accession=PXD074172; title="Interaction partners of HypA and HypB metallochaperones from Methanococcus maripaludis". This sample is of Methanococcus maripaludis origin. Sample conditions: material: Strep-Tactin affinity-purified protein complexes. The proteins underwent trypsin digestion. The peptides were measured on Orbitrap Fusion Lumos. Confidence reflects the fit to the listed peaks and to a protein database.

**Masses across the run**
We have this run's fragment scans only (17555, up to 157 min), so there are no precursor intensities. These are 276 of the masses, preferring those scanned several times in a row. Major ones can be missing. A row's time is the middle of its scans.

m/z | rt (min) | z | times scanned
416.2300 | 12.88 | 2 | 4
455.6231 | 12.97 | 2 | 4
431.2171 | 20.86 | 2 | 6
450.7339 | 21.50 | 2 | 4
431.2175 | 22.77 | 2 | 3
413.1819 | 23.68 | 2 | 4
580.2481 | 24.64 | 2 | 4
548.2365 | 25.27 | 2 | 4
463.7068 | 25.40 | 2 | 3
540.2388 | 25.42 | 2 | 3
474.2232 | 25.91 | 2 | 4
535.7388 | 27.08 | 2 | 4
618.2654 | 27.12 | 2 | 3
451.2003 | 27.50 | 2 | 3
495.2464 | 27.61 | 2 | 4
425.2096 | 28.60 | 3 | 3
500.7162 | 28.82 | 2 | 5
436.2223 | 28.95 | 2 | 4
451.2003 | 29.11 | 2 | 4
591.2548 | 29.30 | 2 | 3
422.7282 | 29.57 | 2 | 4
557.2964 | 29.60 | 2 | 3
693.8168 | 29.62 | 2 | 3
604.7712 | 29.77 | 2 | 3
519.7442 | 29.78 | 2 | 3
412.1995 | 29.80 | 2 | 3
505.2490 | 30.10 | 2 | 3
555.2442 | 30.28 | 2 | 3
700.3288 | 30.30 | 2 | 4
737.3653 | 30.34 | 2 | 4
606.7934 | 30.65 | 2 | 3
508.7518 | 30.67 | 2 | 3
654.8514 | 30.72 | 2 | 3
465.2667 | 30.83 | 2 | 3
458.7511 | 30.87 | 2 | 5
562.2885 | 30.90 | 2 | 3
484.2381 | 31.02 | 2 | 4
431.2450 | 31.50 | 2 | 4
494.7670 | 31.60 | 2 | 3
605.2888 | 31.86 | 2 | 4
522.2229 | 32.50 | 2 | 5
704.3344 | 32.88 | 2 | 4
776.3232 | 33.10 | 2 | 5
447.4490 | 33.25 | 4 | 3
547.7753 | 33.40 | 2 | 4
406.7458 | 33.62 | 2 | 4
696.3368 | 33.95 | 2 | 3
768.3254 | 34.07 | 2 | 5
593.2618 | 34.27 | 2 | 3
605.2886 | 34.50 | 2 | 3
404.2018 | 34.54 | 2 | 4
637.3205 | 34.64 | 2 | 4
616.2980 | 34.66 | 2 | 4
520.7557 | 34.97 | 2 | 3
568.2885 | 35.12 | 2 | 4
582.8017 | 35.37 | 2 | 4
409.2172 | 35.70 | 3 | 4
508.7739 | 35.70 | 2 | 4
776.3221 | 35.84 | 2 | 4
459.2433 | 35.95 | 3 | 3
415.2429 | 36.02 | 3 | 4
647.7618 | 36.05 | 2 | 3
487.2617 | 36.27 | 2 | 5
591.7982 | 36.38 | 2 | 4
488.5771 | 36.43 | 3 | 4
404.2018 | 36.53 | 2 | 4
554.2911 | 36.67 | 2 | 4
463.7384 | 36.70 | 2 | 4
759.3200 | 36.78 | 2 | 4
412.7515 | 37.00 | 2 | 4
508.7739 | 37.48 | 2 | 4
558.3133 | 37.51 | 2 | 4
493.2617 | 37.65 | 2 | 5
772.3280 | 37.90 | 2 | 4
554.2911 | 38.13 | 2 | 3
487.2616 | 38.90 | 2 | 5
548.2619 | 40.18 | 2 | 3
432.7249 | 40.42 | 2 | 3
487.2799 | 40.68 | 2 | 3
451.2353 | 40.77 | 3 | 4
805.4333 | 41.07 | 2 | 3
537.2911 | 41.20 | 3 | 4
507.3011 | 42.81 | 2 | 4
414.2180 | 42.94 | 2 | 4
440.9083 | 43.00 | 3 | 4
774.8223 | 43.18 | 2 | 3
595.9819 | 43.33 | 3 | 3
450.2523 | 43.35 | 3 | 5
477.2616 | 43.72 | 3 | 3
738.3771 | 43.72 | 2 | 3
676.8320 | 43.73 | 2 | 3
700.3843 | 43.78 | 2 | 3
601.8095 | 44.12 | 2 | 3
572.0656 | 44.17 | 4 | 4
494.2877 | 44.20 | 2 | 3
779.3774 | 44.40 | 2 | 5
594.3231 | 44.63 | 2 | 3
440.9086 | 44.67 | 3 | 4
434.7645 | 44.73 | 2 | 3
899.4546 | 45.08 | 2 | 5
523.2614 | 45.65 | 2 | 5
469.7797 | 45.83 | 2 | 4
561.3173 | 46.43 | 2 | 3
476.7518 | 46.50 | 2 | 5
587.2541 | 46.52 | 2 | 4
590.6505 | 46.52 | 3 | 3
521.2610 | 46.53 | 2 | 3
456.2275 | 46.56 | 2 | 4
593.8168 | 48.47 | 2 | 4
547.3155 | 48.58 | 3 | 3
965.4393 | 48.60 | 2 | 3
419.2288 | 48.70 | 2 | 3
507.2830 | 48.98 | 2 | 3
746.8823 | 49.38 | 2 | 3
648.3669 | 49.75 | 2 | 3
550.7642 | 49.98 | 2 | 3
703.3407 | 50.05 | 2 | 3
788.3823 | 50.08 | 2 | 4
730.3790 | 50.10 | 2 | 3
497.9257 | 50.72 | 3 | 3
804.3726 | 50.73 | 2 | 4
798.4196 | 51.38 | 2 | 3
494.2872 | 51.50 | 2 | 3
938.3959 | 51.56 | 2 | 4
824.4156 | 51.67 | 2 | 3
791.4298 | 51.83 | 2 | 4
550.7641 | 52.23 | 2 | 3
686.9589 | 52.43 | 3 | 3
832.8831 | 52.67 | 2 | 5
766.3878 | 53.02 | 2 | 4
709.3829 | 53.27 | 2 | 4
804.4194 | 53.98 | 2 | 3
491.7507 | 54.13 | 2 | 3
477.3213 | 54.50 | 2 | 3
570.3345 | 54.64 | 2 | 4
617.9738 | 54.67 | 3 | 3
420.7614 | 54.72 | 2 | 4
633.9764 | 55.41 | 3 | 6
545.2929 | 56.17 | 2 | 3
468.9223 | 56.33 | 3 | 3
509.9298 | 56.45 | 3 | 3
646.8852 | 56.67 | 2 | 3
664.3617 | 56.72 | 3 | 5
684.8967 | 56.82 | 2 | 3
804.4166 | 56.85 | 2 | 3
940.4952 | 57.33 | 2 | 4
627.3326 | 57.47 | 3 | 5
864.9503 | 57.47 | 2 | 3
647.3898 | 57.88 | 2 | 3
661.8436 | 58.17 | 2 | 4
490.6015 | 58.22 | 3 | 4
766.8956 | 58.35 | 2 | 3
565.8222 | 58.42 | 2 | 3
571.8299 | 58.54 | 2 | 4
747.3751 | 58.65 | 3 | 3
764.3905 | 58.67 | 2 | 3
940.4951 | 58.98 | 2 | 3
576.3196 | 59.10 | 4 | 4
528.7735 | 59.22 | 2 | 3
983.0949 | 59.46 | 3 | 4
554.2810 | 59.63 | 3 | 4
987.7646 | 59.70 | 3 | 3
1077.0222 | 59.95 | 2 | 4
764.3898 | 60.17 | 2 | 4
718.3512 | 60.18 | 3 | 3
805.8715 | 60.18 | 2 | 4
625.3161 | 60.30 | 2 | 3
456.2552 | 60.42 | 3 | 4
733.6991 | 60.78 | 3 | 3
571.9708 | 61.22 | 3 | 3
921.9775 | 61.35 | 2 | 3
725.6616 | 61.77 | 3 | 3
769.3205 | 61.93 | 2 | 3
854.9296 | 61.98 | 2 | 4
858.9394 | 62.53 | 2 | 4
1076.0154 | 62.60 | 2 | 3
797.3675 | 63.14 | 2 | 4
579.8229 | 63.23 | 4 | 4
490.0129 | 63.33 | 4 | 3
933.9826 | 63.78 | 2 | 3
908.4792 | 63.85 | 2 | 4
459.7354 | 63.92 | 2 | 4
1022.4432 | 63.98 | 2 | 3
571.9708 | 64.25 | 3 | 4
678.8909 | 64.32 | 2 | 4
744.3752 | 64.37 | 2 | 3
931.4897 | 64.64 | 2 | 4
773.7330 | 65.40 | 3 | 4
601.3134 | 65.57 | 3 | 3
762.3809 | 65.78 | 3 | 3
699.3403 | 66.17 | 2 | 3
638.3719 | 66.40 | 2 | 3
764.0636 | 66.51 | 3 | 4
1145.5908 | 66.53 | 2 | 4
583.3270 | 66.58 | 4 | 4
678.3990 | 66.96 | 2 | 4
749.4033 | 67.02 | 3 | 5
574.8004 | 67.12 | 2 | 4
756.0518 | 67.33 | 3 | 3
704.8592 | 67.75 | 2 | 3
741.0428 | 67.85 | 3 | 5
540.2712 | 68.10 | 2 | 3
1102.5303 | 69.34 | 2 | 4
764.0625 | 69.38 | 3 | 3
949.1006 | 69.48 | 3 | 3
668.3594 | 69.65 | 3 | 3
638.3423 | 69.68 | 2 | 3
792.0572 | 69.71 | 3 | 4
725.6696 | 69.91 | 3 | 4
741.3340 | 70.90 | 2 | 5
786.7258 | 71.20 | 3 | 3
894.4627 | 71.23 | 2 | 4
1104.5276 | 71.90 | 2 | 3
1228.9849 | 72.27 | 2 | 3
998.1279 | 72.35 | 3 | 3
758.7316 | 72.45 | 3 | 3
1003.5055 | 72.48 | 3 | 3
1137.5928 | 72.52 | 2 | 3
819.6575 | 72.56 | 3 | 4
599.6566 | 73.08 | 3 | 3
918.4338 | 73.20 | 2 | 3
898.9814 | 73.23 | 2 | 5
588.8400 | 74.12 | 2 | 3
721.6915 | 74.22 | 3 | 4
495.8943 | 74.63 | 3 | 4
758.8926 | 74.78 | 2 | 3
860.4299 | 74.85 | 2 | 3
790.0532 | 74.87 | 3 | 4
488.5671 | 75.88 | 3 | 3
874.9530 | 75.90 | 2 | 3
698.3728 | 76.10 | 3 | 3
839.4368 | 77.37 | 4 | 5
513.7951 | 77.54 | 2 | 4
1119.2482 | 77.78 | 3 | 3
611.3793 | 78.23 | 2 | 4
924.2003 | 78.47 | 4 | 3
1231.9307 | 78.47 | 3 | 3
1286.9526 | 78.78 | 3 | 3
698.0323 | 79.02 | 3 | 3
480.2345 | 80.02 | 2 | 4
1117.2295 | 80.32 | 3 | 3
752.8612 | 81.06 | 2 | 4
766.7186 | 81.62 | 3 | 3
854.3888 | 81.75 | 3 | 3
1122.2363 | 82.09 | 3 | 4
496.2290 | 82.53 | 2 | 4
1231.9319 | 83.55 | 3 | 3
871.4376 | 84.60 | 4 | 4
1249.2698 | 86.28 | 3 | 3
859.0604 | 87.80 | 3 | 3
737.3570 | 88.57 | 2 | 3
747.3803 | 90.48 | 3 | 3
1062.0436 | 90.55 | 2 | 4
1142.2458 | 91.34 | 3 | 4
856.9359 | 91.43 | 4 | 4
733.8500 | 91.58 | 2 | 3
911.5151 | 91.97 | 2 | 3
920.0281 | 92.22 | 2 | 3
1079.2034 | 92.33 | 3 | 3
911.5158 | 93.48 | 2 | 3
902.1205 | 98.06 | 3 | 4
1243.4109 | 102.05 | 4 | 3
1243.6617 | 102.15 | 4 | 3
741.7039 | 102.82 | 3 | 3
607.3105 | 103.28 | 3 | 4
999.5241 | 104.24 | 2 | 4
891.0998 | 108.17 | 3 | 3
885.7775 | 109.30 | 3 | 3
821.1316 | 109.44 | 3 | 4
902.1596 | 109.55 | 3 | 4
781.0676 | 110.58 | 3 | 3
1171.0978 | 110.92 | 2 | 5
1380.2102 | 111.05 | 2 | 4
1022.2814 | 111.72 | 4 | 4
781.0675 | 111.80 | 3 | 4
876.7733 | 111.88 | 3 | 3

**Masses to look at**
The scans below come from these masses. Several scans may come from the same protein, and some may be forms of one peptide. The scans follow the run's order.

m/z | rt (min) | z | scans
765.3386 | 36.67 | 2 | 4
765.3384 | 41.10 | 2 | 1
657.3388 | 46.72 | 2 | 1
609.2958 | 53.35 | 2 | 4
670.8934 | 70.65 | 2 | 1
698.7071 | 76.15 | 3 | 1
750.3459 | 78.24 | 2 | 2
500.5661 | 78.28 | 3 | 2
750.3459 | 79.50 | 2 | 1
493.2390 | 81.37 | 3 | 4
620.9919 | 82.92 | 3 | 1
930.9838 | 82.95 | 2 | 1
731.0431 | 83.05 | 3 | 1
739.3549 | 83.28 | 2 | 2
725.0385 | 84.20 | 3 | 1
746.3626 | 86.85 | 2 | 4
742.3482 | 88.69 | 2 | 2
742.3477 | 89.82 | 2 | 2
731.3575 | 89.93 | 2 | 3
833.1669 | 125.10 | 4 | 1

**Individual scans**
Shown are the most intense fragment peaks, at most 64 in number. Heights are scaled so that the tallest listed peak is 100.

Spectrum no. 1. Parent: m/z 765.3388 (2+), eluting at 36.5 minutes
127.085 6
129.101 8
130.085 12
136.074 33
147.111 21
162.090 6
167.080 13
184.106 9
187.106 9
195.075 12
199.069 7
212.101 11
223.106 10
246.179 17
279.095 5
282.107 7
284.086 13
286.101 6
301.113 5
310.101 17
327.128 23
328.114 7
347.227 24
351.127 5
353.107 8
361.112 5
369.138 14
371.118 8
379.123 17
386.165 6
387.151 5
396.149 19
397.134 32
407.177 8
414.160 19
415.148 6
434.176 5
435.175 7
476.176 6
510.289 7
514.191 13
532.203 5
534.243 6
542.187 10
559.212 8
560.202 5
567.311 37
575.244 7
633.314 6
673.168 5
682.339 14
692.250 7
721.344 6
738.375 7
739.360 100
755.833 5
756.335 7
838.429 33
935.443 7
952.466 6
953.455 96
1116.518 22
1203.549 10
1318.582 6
Peptide: (+26)-EGDSYDIGNGYSVK
Est. probability: 30%
Source protein: a variant or close relative of S-layer protein (slp, Q6M088), if the peptide is right
Assigned peaks: 129.101 [y1-H2O]; 130.085 [y1-NH3]; 136.074 [immonium Y]; 147.111 [y1]; 195.075 [b2-H2O]; 246.179 [y2]; 310.101 [b3-H2O]; 328.114 [b3]; 387.151 [a4]; 397.134 [b4-H2O]; 415.148 [b4]; 560.202 [b5-H2O]; 756.335 [precursor-H2O 2+]; 935.443 [y9-NH3]; 952.466 [y9]

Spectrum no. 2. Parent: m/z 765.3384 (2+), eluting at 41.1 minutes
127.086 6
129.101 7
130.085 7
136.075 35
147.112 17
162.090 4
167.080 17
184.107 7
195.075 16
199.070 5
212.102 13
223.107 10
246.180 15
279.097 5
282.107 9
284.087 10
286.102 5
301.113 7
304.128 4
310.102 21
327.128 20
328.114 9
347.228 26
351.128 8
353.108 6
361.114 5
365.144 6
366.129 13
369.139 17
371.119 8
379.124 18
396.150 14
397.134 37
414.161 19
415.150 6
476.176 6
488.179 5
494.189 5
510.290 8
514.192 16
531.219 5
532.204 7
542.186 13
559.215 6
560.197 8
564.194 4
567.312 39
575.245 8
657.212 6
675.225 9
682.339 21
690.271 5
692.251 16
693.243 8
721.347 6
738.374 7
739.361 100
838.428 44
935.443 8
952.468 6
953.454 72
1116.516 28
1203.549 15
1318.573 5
Peptide: (+26)-EGDSYDIGNGYSVK
Est. probability: 30%
Source protein: a variant or close relative of S-layer protein (slp, Q6M088), if the peptide is right
Assigned peaks: 129.101 [y1-H2O]; 130.085 [y1-NH3]; 136.075 [immonium Y]; 147.112 [y1]; 195.075 [b2-H2O]; 246.180 [y2]; 310.102 [b3-H2O]; 328.114 [b3]; 366.129 [internal DSY]; 397.134 [b4-H2O]; 415.150 [b4]; 560.197 [b5-H2O]; 675.225 [b6-H2O]; 693.243 [b6]; 935.443 [y9-NH3]; 952.468 [y9]

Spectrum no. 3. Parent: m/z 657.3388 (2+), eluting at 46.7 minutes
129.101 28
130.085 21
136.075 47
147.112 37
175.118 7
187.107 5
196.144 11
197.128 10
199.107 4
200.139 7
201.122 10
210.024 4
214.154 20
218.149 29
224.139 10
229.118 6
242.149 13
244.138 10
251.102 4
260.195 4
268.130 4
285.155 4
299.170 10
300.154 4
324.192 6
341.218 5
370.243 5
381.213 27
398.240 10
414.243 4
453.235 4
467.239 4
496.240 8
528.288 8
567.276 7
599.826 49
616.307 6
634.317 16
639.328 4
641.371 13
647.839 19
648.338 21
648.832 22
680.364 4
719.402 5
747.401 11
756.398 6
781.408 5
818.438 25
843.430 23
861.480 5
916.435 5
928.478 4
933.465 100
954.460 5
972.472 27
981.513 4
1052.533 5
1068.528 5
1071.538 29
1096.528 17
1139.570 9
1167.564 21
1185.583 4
Peptide: none found

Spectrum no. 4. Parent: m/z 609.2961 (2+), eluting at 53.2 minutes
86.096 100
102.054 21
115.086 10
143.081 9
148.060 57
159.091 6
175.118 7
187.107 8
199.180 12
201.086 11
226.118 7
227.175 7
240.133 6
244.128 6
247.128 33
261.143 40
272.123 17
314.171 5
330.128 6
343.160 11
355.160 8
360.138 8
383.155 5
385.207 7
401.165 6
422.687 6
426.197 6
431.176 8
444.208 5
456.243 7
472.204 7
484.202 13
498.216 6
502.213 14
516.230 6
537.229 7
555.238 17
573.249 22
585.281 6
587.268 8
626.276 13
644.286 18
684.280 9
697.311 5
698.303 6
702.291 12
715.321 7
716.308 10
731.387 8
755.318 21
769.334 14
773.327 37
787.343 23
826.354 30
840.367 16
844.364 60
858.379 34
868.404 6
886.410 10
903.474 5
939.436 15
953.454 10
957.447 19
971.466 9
Peptide: AATEEAAEALIE
Est. probability: 99%
Source protein: a variant or close relative of S-layer protein (slp, Q6M088)
Assigned peaks: 86.096 [immonium L/I]; 102.054 [immonium E]; 115.086 [a2]; 143.081 [b2]; 148.060 [y1]; 199.180 [internal LI-CO]; 201.086 [internal EA]; 226.118 [b3-H2O]; 227.175 [internal LI]; 244.128 [b3]; 261.143 [y2]; 272.123 [internal EAA]; 314.171 [internal EAL]; 330.128 [internal EEA]; 343.160 [internal AAEA]; 355.160 [b4-H2O]; 360.138 [internal TEE]; 385.207 [internal AEAL]; 401.165 [internal EEAA]; 431.176 [internal ATEE]; 484.202 [b5-H2O]; 502.213 [b5]; 555.238 [b6-H2O]; 573.249 [b6]; 626.276 [b7-H2O]; 644.286 [b7]; 755.318 [b8-H2O]; 773.327 [b8]; 826.354 [b9-H2O]; 844.364 [b9]; 939.436 [b10-H2O]; 957.447 [b10]

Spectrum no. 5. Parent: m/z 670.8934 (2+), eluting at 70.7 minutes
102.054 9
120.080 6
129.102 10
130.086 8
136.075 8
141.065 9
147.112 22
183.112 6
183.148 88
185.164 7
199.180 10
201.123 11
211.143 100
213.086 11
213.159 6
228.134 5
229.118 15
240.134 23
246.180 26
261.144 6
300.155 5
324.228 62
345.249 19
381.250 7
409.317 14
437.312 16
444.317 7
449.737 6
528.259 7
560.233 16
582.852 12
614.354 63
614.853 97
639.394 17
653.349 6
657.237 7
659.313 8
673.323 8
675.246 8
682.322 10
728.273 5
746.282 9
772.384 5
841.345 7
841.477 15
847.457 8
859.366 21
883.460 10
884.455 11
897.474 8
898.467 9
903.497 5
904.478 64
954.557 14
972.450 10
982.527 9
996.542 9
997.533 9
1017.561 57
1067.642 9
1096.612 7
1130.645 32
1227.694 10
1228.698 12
Peptide: IPLVGE(-h2o)EYVLVK
Est. probability: 55%
Runners-up: IPVLGE(-h2o)EYVLVK 10%; IPVLGEE(-h2o)YVLVK 10%
Assigned peaks for the leading candidate: 102.054 [immonium E]; 129.102 [y1-H2O]; 130.086 [y1-NH3]; 136.075 [immonium Y]; 147.112 [y1]; 183.148 [a2]; 185.164 [internal LV-CO]; 211.143 [b2]; 213.159 [internal LV]; 246.180 [y2]; 324.228 [b3]; 614.354 [y11 2+]; 883.460 [b8]; 982.527 [b9]; 1017.561 [y9]; 1130.645 [y10]; 1227.694 [y11]; 1228.698 [y11 isotope]

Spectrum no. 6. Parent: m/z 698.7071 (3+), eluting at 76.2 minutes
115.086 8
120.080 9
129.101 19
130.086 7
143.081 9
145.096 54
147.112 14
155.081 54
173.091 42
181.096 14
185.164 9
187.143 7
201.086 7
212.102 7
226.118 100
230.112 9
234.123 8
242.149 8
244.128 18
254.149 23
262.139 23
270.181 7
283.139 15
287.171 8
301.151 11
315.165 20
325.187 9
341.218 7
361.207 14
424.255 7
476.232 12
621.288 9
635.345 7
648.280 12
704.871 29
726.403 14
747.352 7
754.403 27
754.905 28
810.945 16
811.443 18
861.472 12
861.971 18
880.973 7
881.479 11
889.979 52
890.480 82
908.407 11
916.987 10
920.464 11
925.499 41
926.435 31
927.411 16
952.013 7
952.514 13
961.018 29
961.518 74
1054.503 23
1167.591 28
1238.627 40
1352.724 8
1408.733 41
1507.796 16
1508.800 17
Peptide: ATATGTIVGVALKYVGDDVDK at M+1
Est. probability: 90%
Source protein: a variant or close relative of S-layer protein (slp, Q6M088)
Assigned peaks: 129.101 [y1-H2O]; 130.086 [y1-NH3]; 145.096 [a2]; 147.112 [y1]; 155.081 [b2-H2O]; 173.091 [b2]; 226.118 [b3-H2O]; 230.112 [y4-NH3 2+]; 244.128 [b3]; 262.139 [y2]; 270.181 [internal IVG]; 341.218 [internal GVAL]; 361.207 [y3]; 476.232 [y4]; 648.280 [y6]; 747.352 [y7]; 754.403 [b9-H2O]; 916.987 [y18-NH3 2+]; 925.499 [y18 2+]; 952.013 [y19-H2O 2+]; 952.514 [y19-NH3 2+]; 961.018 [y19 2+]; 961.518 [y19 2+ isotope]

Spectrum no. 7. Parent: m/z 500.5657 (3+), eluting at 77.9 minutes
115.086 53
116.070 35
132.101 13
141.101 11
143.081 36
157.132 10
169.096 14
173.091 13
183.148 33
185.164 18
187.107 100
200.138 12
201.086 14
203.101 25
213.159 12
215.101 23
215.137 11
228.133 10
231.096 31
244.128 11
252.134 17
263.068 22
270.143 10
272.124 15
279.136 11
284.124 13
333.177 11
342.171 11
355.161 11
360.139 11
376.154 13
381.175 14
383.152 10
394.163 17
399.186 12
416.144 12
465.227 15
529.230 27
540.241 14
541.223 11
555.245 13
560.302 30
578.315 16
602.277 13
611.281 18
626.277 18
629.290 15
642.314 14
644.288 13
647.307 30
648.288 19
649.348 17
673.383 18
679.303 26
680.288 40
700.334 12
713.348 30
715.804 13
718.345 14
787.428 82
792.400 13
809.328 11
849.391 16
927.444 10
Peptide: AATEEAAEALIEM(ox)L, carrying a sodium ion in place of a proton (+21.982 Da) at an undetermined site
Est. probability: 40%
Source protein: a variant or close relative of S-layer protein (slp, Q6M088), if the peptide is right
Assigned peaks: 115.086 [a2]; 132.101 [y1]; 143.081 [b2]; 215.137 [y2-CH4SO]; 244.128 [b3]; 279.136 [y2]; 355.161 [b4-H2O]; 555.245 [b6-H2O]; 626.277 [b7-H2O]; 644.288 [b7]; 927.444 [y8]

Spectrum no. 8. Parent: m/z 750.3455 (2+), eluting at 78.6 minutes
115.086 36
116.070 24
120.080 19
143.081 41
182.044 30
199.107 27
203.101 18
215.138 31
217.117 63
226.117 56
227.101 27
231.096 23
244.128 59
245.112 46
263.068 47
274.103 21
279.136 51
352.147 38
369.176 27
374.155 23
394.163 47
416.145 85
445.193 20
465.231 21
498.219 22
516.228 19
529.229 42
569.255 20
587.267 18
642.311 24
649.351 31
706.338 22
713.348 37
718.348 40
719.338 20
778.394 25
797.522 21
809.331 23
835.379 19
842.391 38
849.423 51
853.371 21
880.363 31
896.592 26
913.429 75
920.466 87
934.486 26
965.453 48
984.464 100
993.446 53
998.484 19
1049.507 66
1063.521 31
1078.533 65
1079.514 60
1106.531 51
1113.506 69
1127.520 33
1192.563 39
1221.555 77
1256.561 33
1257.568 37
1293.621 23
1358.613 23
Peptide: AATEEAAEALIEM(ox)L with a sodium ion in place of a proton (+21.982 Da); the site is not settled
Est. probability: 25%
Source protein: a variant or close relative of S-layer protein (slp, Q6M088), if the peptide is right
Assigned peaks: 115.086 [a2]; 143.081 [b2]; 215.138 [y2-CH4SO]; 226.117 [b3-H2O]; 244.128 [b3]; 279.136 [y2]; 718.348 [precursor-CH4SO 2+]; 934.486 [y9-CH4SO]; 998.484 [y9]; 1063.521 [y10-CH4SO]; 1127.520 [y10]; 1192.563 [y11-CH4SO]; 1221.555 [b12]; 1256.561 [y11]; 1257.568 [y11 isotope]; 1293.621 [y12-CH4SO]

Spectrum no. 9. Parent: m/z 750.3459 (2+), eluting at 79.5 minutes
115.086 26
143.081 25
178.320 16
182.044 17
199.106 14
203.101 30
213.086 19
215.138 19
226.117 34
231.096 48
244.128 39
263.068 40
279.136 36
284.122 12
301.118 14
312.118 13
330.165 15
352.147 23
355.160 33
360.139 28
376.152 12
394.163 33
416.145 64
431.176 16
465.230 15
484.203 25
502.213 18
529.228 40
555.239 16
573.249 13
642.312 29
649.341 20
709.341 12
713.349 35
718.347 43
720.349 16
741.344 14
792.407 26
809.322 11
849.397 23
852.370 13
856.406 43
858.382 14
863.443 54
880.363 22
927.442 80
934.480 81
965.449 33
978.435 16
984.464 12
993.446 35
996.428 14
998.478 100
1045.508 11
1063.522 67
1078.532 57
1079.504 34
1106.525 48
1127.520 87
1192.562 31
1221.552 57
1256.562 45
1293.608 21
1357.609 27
Relative to scan 4, this peptide measures about 282.10 Da heavier. Shared peaks include scan 4's b2, b3, b5 and b6.
Peptide: AATEEAAEALIEM(ox)L with a sodium ion in place of a proton (+21.982 Da); the site is not settled
Est. probability: 90%
Source protein: a variant or close relative of S-layer protein (slp, Q6M088)
Assigned peaks: 115.086 [a2]; 143.081 [b2]; 215.138 [y2-CH4SO]; 226.117 [b3-H2O]; 244.128 [b3]; 279.136 [y2]; 355.160 [b4-H2O]; 360.139 [internal TEE]; 431.176 [internal ATEE]; 484.203 [b5-H2O]; 502.213 [b5]; 555.239 [b6-H2O]; 573.249 [b6]; 718.347 [precursor-CH4SO 2+]; 741.344 [precursor-H2O 2+]; 792.407 [y7-CH4SO]; 856.406 [y7]; 863.443 [y8-CH4SO]; 927.442 [y8]; 934.480 [y9-CH4SO]; 998.478 [y9]; 1063.522 [y10-CH4SO]; 1127.520 [y10]; 1192.562 [y11-CH4SO]; 1221.552 [b12]; 1256.562 [y11]; 1293.608 [y12-CH4SO]; 1357.609 [y12]

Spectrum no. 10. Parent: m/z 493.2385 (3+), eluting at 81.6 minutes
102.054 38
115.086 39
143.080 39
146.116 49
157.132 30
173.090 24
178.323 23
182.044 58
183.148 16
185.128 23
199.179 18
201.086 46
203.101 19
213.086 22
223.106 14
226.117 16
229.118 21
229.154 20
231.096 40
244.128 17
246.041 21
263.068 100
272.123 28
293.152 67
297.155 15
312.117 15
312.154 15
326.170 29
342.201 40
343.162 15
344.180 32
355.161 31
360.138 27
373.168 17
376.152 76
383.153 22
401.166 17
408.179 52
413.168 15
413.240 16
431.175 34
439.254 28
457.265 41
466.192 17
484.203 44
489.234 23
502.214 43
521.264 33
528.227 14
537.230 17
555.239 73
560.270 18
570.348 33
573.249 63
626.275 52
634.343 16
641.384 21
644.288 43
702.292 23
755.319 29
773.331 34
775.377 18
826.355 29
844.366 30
Against scan 9, this peptide measures about 21.98 Da lighter. Recurring here: that scan's b2, b3, b5 and b6.
Peptide: AATEEAAEALIEM(ox)L
Est. probability: 99%
Source protein: a variant or close relative of S-layer protein (slp, Q6M088)
Assigned peaks: 102.054 [immonium E]; 115.086 [a2]; 143.080 [b2]; 226.117 [b3-H2O]; 244.128 [b3]; 272.123 [internal EAA]; 343.162 [internal AAEA]; 344.180 [y3-CH4SO]; 355.161 [b4-H2O]; 360.138 [internal TEE]; 373.168 [b4]; 401.166 [internal EEAA]; 408.179 [y3]; 431.175 [internal ATEE]; 457.265 [y4-CH4SO]; 484.203 [b5-H2O]; 502.214 [b5]; 521.264 [y4]; 555.239 [b6-H2O]; 570.348 [y5-CH4SO]; 573.249 [b6]; 626.275 [b7-H2O]; 634.343 [y5]; 641.384 [y6-CH4SO]; 644.288 [b7]; 755.319 [b8-H2O]; 773.331 [b8]; 826.355 [b9-H2O]; 844.366 [b9]

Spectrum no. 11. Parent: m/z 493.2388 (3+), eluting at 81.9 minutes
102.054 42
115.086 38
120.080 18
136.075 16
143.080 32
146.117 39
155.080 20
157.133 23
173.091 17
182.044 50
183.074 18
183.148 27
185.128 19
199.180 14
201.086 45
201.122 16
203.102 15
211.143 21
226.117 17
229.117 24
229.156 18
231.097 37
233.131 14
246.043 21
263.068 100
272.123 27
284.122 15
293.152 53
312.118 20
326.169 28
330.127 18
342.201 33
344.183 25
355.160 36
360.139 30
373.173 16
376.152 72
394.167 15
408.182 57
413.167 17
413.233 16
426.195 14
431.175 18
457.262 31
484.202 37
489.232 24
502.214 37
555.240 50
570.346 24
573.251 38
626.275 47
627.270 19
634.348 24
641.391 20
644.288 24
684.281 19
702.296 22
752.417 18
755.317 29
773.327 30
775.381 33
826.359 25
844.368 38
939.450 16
Same precursor as scan 10 and at about the same time. Recurring here: that scan's b4, b5, b6, b7, b8, b9, y3 and y5.
Peptide: AATEEAAEALIEM(ox)L
Est. probability: 99%
Source protein: a variant or close relative of S-layer protein (slp, Q6M088)
Assigned peaks: 102.054 [immonium E]; 115.086 [a2]; 143.080 [b2]; 226.117 [b3-H2O]; 272.123 [internal EAA]; 312.118 [internal EEA-H2O]; 330.127 [internal EEA]; 344.183 [y3-CH4SO]; 355.160 [b4-H2O]; 360.139 [internal TEE]; 373.173 [b4]; 408.182 [y3]; 431.175 [internal ATEE]; 457.262 [y4-CH4SO]; 484.202 [b5-H2O]; 502.214 [b5]; 555.240 [b6-H2O]; 570.346 [y5-CH4SO]; 573.251 [b6]; 626.275 [b7-H2O]; 634.348 [y5]; 641.391 [y6-CH4SO]; 644.288 [b7]; 755.317 [b8-H2O]; 773.327 [b8]; 826.359 [b9-H2O]; 844.368 [b9]; 939.450 [b10-H2O]

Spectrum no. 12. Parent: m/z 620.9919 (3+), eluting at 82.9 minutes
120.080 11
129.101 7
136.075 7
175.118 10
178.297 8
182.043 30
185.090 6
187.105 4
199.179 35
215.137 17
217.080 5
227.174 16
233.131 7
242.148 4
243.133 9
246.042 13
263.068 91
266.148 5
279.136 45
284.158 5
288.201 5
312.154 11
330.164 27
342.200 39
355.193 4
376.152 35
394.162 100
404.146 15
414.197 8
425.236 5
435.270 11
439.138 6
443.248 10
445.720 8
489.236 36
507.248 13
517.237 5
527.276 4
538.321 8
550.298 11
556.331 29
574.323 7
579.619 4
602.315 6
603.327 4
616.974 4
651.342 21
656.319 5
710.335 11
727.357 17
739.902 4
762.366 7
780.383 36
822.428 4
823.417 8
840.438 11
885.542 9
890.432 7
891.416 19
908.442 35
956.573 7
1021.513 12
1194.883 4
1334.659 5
Peptide: LEANVEALIQETDFLR
Est. probability: 99%
Assigned peaks: 120.080 [immonium F]; 175.118 [y1]; 215.137 [a2]; 243.133 [b2]; 288.201 [y2]; 414.197 [internal EANV]; 435.270 [y3]; 445.720 [y7-H2O 2+]; 527.276 [b5]; 550.298 [y4]; 603.327 [y10 2+]; 651.342 [y5]; 656.319 [b6]; 710.335 [b7-NH3]; 727.357 [b7]; 762.366 [y6-H2O]; 780.383 [y6]; 822.428 [b8-H2O]; 823.417 [b8-NH3]; 840.438 [b8]; 890.432 [y7-H2O]; 891.416 [y7-NH3]; 908.442 [y7]; 1021.513 [y8]

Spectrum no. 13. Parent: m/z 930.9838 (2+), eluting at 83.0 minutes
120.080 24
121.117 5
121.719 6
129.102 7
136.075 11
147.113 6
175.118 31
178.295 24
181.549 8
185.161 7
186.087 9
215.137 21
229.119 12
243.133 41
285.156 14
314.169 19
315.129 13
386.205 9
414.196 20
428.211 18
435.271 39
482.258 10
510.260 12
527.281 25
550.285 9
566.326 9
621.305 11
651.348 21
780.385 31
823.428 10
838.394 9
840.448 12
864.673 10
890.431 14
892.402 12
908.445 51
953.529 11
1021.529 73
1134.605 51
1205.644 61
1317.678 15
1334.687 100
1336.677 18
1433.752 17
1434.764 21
The same neutral mass as scan 12, in a different charge state and at about the same time. The peaks in common include that scan's b5, b8, y1, y3, y5, y6, y7 and y8.
Peptide: LEANVEALIQETDFLR
Est. probability: 99%
Assigned peaks: 120.080 [immonium F]; 175.118 [y1]; 186.087 [internal AN]; 215.137 [a2]; 229.119 [internal VE]; 243.133 [b2]; 285.156 [internal ANV]; 314.169 [b3]; 315.129 [internal EAN]; 414.196 [internal EANV]; 428.211 [b4]; 435.271 [y3]; 510.260 [b5-NH3]; 527.281 [b5]; 651.348 [y5]; 780.385 [y6]; 823.428 [b8-NH3]; 840.448 [b8]; 890.431 [y7-H2O]; 908.445 [y7]; 953.529 [b9]; 1021.529 [y8]; 1134.605 [y9]; 1205.644 [y10]; 1317.678 [y11-NH3]; 1334.687 [y11]; 1433.752 [y12]; 1434.764 [y12 isotope]

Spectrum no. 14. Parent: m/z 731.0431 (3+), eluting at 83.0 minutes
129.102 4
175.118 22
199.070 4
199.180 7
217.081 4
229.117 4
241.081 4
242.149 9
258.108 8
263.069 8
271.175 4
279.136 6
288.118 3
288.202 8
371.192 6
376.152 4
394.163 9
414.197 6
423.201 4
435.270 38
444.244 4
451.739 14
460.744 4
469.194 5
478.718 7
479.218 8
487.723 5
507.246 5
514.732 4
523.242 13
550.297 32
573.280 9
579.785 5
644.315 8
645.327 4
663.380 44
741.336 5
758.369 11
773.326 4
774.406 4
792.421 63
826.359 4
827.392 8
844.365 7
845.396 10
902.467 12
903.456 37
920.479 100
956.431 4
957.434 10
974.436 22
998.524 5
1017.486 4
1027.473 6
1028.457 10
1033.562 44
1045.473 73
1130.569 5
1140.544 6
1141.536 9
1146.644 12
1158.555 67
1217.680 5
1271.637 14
Peptide: KSDLEANSEALIQEIDFLR
Est. probability: 99%
Assigned peaks: 175.118 [y1]; 199.070 [internal SE-H2O]; 217.081 [internal SE]; 229.117 [internal DL]; 242.149 [internal IQ]; 258.108 [internal QE]; 271.175 [y2-NH3]; 288.118 [internal SEA]; 288.202 [y2]; 371.192 [internal IQE]; 414.197 [b8-H2O 2+]; 423.201 [b8 2+]; 435.270 [y3]; 444.244 [b4]; 451.739 [y7-H2O 2+]; 460.744 [y7 2+]; 478.718 [b9-H2O 2+]; 479.218 [b9-H2O 2+ isotope]; 487.723 [b9 2+]; 514.732 [b10-NH3 2+]; 523.242 [b10 2+]; 550.297 [y4]; 573.280 [b5]; 579.785 [b11 2+]; 644.315 [b6]; 663.380 [y5]; 741.336 [b7-NH3]; 758.369 [b7]; 774.406 [y13 2+]; 792.421 [y6]; 827.392 [b8-H2O]; 845.396 [b8]; 902.467 [y7-H2O]; 903.456 [y7-NH3]; 920.479 [y7]; 956.431 [b9-H2O]; 974.436 [b9]; 1017.486 [a10]; 1027.473 [b10-H2O]; 1028.457 [b10-NH3]; 1033.562 [y8]; 1045.473 [b10]; 1130.569 [a11]; 1140.544 [b11-H2O]; 1141.536 [b11-NH3]; 1146.644 [y9]; 1158.555 [b11]; 1217.680 [y10]; 1271.637 [b12]

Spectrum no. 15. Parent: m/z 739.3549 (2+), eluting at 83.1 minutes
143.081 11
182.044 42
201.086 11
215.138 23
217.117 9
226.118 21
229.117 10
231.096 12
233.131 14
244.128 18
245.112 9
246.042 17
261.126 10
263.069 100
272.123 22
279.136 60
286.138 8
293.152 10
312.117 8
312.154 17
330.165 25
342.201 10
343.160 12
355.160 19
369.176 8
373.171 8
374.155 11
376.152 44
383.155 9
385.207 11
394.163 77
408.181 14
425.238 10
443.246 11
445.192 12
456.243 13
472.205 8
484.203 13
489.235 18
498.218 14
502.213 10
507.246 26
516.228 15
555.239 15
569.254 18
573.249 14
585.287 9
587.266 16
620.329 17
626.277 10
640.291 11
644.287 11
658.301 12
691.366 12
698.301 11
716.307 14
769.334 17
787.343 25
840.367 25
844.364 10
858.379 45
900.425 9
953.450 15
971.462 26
Same neutral mass as scan 11, in a different charge state. Shared peaks include that scan's b2, b4, b5, b6, b7, b9 and y3.
Peptide: AATEEAAEALIEM(ox)L
Est. probability: 99%
Source protein: a variant or close relative of S-layer protein (slp, Q6M088)
Assigned peaks: 143.081 [b2]; 215.138 [y2-CH4SO]; 226.118 [b3-H2O]; 244.128 [b3]; 261.126 [y2-H2O]; 279.136 [y2]; 355.160 [b4-H2O]; 373.171 [b4]; 408.181 [y3]; 484.203 [b5-H2O]; 502.213 [b5]; 555.239 [b6-H2O]; 573.249 [b6]; 626.277 [b7-H2O]; 644.287 [b7]; 844.364 [b9]

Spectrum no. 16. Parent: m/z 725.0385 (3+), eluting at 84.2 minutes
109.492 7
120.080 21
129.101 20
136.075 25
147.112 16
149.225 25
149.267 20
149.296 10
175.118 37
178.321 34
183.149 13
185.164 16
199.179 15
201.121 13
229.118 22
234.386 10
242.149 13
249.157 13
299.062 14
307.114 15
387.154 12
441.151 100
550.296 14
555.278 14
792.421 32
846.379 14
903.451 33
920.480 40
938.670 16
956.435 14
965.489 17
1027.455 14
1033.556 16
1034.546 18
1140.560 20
Peptide: KSD(-h2o)LEANSEALIQEIDFLR
Est. probability: 15%
Runners-up: KS(-h2o)DLEANSEALIQEIDFLR 10%; KSDLE(-h2o)ANSEALIQEIDFLR 10%
The site of the modification is ambiguous.
Assigned peaks for the leading candidate: 120.080 [immonium F]; 175.118 [y1]; 550.296 [y4]; 555.278 [b5]; 792.421 [y6]; 903.451 [y7-NH3]; 920.480 [y7]; 956.435 [b9]; 1027.455 [b10]; 1033.556 [y8]; 1140.560 [b11]

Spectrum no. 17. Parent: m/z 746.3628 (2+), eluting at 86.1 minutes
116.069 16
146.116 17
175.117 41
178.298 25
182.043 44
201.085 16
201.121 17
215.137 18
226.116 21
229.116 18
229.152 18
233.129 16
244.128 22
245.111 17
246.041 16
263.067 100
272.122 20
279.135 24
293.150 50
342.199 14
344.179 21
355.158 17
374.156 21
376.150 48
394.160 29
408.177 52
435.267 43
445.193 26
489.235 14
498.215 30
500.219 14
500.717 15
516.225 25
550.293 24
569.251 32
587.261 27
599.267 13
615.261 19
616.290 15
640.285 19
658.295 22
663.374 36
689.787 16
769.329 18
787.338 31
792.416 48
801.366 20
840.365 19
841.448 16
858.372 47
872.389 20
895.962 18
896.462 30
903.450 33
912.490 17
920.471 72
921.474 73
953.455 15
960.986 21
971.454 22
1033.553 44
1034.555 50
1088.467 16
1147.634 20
Compared with scan 15, the neutral mass is about 14.02 Da heavier. Recurring here: that scan's b3, y2 and y3. Moved by the same mass: scan 15's b5 to 516.225, b6 to 587.261, b7 to 658.295, b9 to 858.372.
Peptide: AATEE(me)AAEALIEM(ox)L
Est. probability: 85%
Source protein: a variant or close relative of S-layer protein (slp, Q6M088)
Assigned peaks: 215.137 [y2-CH4SO]; 226.116 [b3-H2O]; 244.128 [b3]; 272.122 [internal AAE]; 279.135 [y2]; 344.179 [y3-CH4SO]; 355.158 [b4-H2O]; 408.177 [y3]; 498.215 [b5-H2O]; 516.225 [b5]; 569.251 [b6-H2O]; 587.261 [b6]; 640.285 [b7-H2O]; 658.295 [b7]; 769.329 [b8-H2O]; 787.338 [b8]; 840.365 [b9-H2O]; 858.372 [b9]; 912.490 [y9-CH4SO]; 953.455 [b10-H2O]; 971.454 [b10]

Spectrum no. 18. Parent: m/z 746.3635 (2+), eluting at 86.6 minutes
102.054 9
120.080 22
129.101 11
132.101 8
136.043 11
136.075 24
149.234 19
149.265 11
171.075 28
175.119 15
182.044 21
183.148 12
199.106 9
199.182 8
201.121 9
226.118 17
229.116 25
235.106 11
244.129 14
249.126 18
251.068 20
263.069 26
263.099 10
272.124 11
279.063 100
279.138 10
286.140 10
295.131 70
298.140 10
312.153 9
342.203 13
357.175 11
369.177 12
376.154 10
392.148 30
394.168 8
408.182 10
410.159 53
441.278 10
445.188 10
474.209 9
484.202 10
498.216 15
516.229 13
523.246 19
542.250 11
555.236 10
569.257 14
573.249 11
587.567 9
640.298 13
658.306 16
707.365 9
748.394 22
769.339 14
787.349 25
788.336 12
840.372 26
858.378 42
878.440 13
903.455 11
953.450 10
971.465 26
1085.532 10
Same precursor as scan 17 and at about the same time. A modification may sit on another residue here, which would move the fragments between the two sites. The peaks in common include that scan's b3, b5, b7, b8, b9, b10, y2 and y3.
Peptide: AATE(me)EAAEALIEM(ox)L
Est. probability: 85%
Runners-up: AATEE(me)AAEALIEM(ox)L 5%
The site of the modification is ambiguous.
Source protein: a variant or close relative of S-layer protein (slp, Q6M088)
Assigned peaks for the leading candidate: 102.054 [immonium E]; 132.101 [y1]; 226.118 [b3-H2O]; 244.129 [b3]; 272.124 [internal EAA]; 279.138 [y2]; 369.177 [b4-H2O]; 408.182 [y3]; 498.216 [b5-H2O]; 516.229 [b5]; 569.257 [b6-H2O]; 640.298 [b7-H2O]; 658.306 [b7]; 769.339 [b8-H2O]; 787.349 [b8]; 840.372 [b9-H2O]; 858.378 [b9]; 953.450 [b10-H2O]; 971.465 [b10]

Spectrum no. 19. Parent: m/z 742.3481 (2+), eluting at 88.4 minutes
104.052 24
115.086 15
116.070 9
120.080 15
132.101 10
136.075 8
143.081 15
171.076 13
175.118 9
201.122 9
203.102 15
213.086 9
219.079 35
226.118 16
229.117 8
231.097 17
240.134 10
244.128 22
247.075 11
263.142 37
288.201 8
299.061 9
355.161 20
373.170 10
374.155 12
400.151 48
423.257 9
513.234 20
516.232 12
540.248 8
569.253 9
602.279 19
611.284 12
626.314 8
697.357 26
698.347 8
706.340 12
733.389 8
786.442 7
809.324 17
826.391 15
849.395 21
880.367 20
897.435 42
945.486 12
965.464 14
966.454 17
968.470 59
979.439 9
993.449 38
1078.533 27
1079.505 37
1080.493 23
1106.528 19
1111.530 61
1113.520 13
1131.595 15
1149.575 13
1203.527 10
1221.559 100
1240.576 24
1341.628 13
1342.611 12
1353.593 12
Peptide: AATEEAAEALIEML with a sodium ion in place of a proton (+21.982 Da) (unlocalised)
Est. probability: 40%
Source protein: a variant or close relative of S-layer protein (slp, Q6M088), if the peptide is right
Assigned peaks: 104.052 [immonium M]; 115.086 [a2]; 132.101 [y1]; 143.081 [b2]; 226.118 [b3-H2O]; 244.128 [b3]; 263.142 [y2]; 355.161 [b4-H2O]; 373.170 [b4]; 979.439 [b10]; 1111.530 [y10]; 1221.559 [b12]; 1240.576 [y11]; 1341.628 [y12]

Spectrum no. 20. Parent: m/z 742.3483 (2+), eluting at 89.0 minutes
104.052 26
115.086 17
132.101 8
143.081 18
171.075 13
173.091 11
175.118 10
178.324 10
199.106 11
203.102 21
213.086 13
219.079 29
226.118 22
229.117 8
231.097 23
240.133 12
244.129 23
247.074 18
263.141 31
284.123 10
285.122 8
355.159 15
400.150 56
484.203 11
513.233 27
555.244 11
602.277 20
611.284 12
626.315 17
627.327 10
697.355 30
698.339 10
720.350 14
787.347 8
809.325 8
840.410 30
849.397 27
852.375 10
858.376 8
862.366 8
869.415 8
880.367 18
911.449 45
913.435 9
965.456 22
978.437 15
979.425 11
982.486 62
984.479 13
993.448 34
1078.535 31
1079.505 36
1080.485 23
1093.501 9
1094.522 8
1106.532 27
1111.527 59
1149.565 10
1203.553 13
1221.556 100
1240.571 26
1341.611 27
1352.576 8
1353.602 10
Against scan 9, this peptide measures about 16.00 Da lighter. The peaks in common include scan 9's b2, b3 and b12. Moved by the same mass: scan 9's y2 to 263.141, y7 to 840.410, y8 to 911.449, y9 to 982.486, y10 to 1111.527.
Peptide: AATEEAAEALIEML and a sodium ion in place of a proton (+21.982 Da), position not fixed by the fragments
Est. probability: 90%
Source protein: a variant or close relative of S-layer protein (slp, Q6M088)
Assigned peaks: 104.052 [immonium M]; 115.086 [a2]; 132.101 [y1]; 143.081 [b2]; 173.091 [internal AT]; 203.102 [internal TE-CO]; 213.086 [internal TE-H2O]; 226.118 [b3-H2O]; 231.097 [internal TE]; 244.129 [b3]; 263.141 [y2]; 355.159 [b4-H2O]; 484.203 [b5-H2O]; 555.244 [b6-H2O]; 840.410 [y7]; 911.449 [y8]; 979.425 [b10]; 982.486 [y9]; 1111.527 [y10]; 1203.553 [b12-H2O]; 1221.556 [b12]; 1240.571 [y11]; 1341.611 [y12]

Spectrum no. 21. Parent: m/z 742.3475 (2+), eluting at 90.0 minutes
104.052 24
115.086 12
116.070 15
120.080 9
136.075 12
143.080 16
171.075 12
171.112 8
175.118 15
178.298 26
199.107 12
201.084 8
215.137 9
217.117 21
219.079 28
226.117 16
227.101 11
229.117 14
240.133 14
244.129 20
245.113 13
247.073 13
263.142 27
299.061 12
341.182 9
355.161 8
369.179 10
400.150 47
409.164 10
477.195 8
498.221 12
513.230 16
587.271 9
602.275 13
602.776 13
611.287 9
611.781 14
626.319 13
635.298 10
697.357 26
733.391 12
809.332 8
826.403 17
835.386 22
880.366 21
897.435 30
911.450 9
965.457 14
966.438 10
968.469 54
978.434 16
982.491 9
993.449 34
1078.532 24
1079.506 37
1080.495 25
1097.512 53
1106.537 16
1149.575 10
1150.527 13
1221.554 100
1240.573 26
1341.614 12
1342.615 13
Peptide: AATEEAAEALIEML, carrying a sodium ion in place of a proton (+21.982 Da) at an undetermined site
Est. probability: 35%
Source protein: a variant or close relative of S-layer protein (slp, Q6M088), if the peptide is right
Assigned peaks: 104.052 [immonium M]; 115.086 [a2]; 143.080 [b2]; 226.117 [b3-H2O]; 244.129 [b3]; 263.142 [y2]; 355.161 [b4-H2O]; 911.450 [y8]; 982.491 [y9]; 1221.554 [b12]; 1240.573 [y11]; 1341.614 [y12]; 1342.615 [y12 isotope]

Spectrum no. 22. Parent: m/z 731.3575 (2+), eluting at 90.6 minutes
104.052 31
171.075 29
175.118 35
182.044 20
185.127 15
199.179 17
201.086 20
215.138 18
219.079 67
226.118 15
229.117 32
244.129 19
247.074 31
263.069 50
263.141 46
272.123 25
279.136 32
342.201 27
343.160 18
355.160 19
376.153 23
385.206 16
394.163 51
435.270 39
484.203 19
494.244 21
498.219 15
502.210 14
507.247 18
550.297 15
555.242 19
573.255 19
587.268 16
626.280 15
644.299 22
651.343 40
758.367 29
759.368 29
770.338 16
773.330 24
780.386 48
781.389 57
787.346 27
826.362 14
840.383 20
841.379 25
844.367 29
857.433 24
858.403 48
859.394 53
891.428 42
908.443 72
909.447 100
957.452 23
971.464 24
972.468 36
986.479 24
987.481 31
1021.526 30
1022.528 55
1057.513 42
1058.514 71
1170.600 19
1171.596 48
Compared with scan 10, the neutral mass is about 15.99 Da lighter. The peaks in common include that scan's b3, b5, b6, b8 and b9.
Peptide: AATEEAAEALIEML
Est. probability: 99%
Source protein: a variant or close relative of S-layer protein (slp, Q6M088)
Assigned peaks: 104.052 [immonium M]; 226.118 [b3-H2O]; 244.129 [b3]; 263.141 [y2]; 355.160 [b4-H2O]; 484.203 [b5-H2O]; 502.210 [b5]; 555.242 [b6-H2O]; 573.255 [b6]; 626.280 [b7-H2O]; 773.330 [b8]; 826.362 [b9-H2O]; 844.367 [b9]; 957.452 [b10]

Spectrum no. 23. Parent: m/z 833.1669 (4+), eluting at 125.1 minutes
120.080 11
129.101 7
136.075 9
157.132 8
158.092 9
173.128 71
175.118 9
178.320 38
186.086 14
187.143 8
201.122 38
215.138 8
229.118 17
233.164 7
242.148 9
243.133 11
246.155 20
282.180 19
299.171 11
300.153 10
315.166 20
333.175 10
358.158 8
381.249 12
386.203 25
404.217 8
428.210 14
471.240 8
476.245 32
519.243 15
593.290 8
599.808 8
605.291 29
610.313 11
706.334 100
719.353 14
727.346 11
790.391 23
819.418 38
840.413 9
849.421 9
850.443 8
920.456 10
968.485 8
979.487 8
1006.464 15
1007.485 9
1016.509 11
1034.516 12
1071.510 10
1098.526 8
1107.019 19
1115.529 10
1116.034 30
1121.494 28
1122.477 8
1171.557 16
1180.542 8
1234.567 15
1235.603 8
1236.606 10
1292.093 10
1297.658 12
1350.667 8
Peptide: VNE(me)IEAEAKEAVVM(ox)TAPIAVLDSEASLDAADK
Est. probability: 10%
Runners-up: VNEIE(me)AEAKEAVVM(ox)TAPIAVLDSEASLDAADK 10%; VNEIEAE(me)AKEAVVM(ox)TAPIAVLDSEASLDAADK 10%; VNEIEAEAKE(me)AVVM(ox)TAPIAVLDSEASLDAADK 10%
The site of the modification is ambiguous.
Source protein: a variant or close relative of S-layer protein (slp, Q6M088), if the peptide is right
Assigned peaks for the leading candidate: 129.101 [y1-H2O]; 315.166 [y3-H2O]; 333.175 [y3]; 386.203 [y4-H2O]; 404.217 [y4]; 519.243 [y5]; 719.353 [y7]; 790.391 [y8]; 849.421 [b16-H2O 2+]; 1006.464 [y10]; 1121.494 [y11]; 1234.567 [y12]; 1297.658 [b12]

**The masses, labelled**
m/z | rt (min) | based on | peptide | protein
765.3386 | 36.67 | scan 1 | (+26)-EGDSYDIGNGYSVK (only a guess) | a variant or close relative of slp, if the peptide is right
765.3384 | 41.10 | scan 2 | (+26)-EGDSYDIGNGYSVK (only a guess) | a variant or close relative of slp, if the peptide is right
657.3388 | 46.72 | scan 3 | unknown | -
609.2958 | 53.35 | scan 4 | AATEEAAEALIE | a variant or close relative of slp
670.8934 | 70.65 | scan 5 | IPLVGE(-h2o)EYVLVK (uncertain) | -
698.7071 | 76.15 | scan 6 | ATATGTIVGVALKYVGDDVDK at M+1 | a variant or close relative of slp
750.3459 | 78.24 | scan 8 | AATEEAAEALIEM(ox)L plus a sodium ion in place of a proton (+21.982 Da), site not determined (only a guess) | a variant or close relative of slp, if the peptide is right
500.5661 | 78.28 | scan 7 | AATEEAAEALIEM(ox)L and a sodium ion in place of a proton (+21.982 Da), position not fixed by the fragments (only a guess) | a variant or close relative of slp, if the peptide is right
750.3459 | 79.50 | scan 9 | AATEEAAEALIEM(ox)L, carrying a sodium ion in place of a proton (+21.982 Da) at an undetermined site | a variant or close relative of slp
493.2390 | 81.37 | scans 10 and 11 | AATEEAAEALIEM(ox)L | a variant or close relative of slp
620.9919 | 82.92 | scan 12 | LEANVEALIQETDFLR | -
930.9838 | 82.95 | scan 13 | LEANVEALIQETDFLR | -
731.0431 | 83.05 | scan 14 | KSDLEANSEALIQEIDFLR | -
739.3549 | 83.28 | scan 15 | AATEEAAEALIEM(ox)L | a variant or close relative of slp
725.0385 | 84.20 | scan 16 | KSD(-h2o)LEANSEALIQEIDFLR (only a guess) | -
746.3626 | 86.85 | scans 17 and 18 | AATEE(me)AAEALIEM(ox)L | a variant or close relative of slp
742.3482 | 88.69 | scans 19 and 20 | AATEEAAEALIEML + a sodium ion in place of a proton (+21.982 Da) (site open) | a variant or close relative of slp
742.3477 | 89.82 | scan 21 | AATEEAAEALIEML with a sodium ion in place of a proton (+21.982 Da); the site is not settled (only a guess) | a variant or close relative of slp, if the peptide is right
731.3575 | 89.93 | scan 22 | AATEEAAEALIEML | a variant or close relative of slp
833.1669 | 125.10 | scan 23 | VNE(me)IEAEAKEAVVM(ox)TAPIAVLDSEASLDAADK (only a guess) | a variant or close relative of slp, if the peptide is right

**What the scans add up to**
- Scans 4, 6, 9, 10, 11, 15, 17, 18, 20 and 22: 3 peptides of S-layer protein (slp, Q6M088) or of its close relatives. Scans 1, 2, 7, 8, 19, 21 and 23 may belong here too.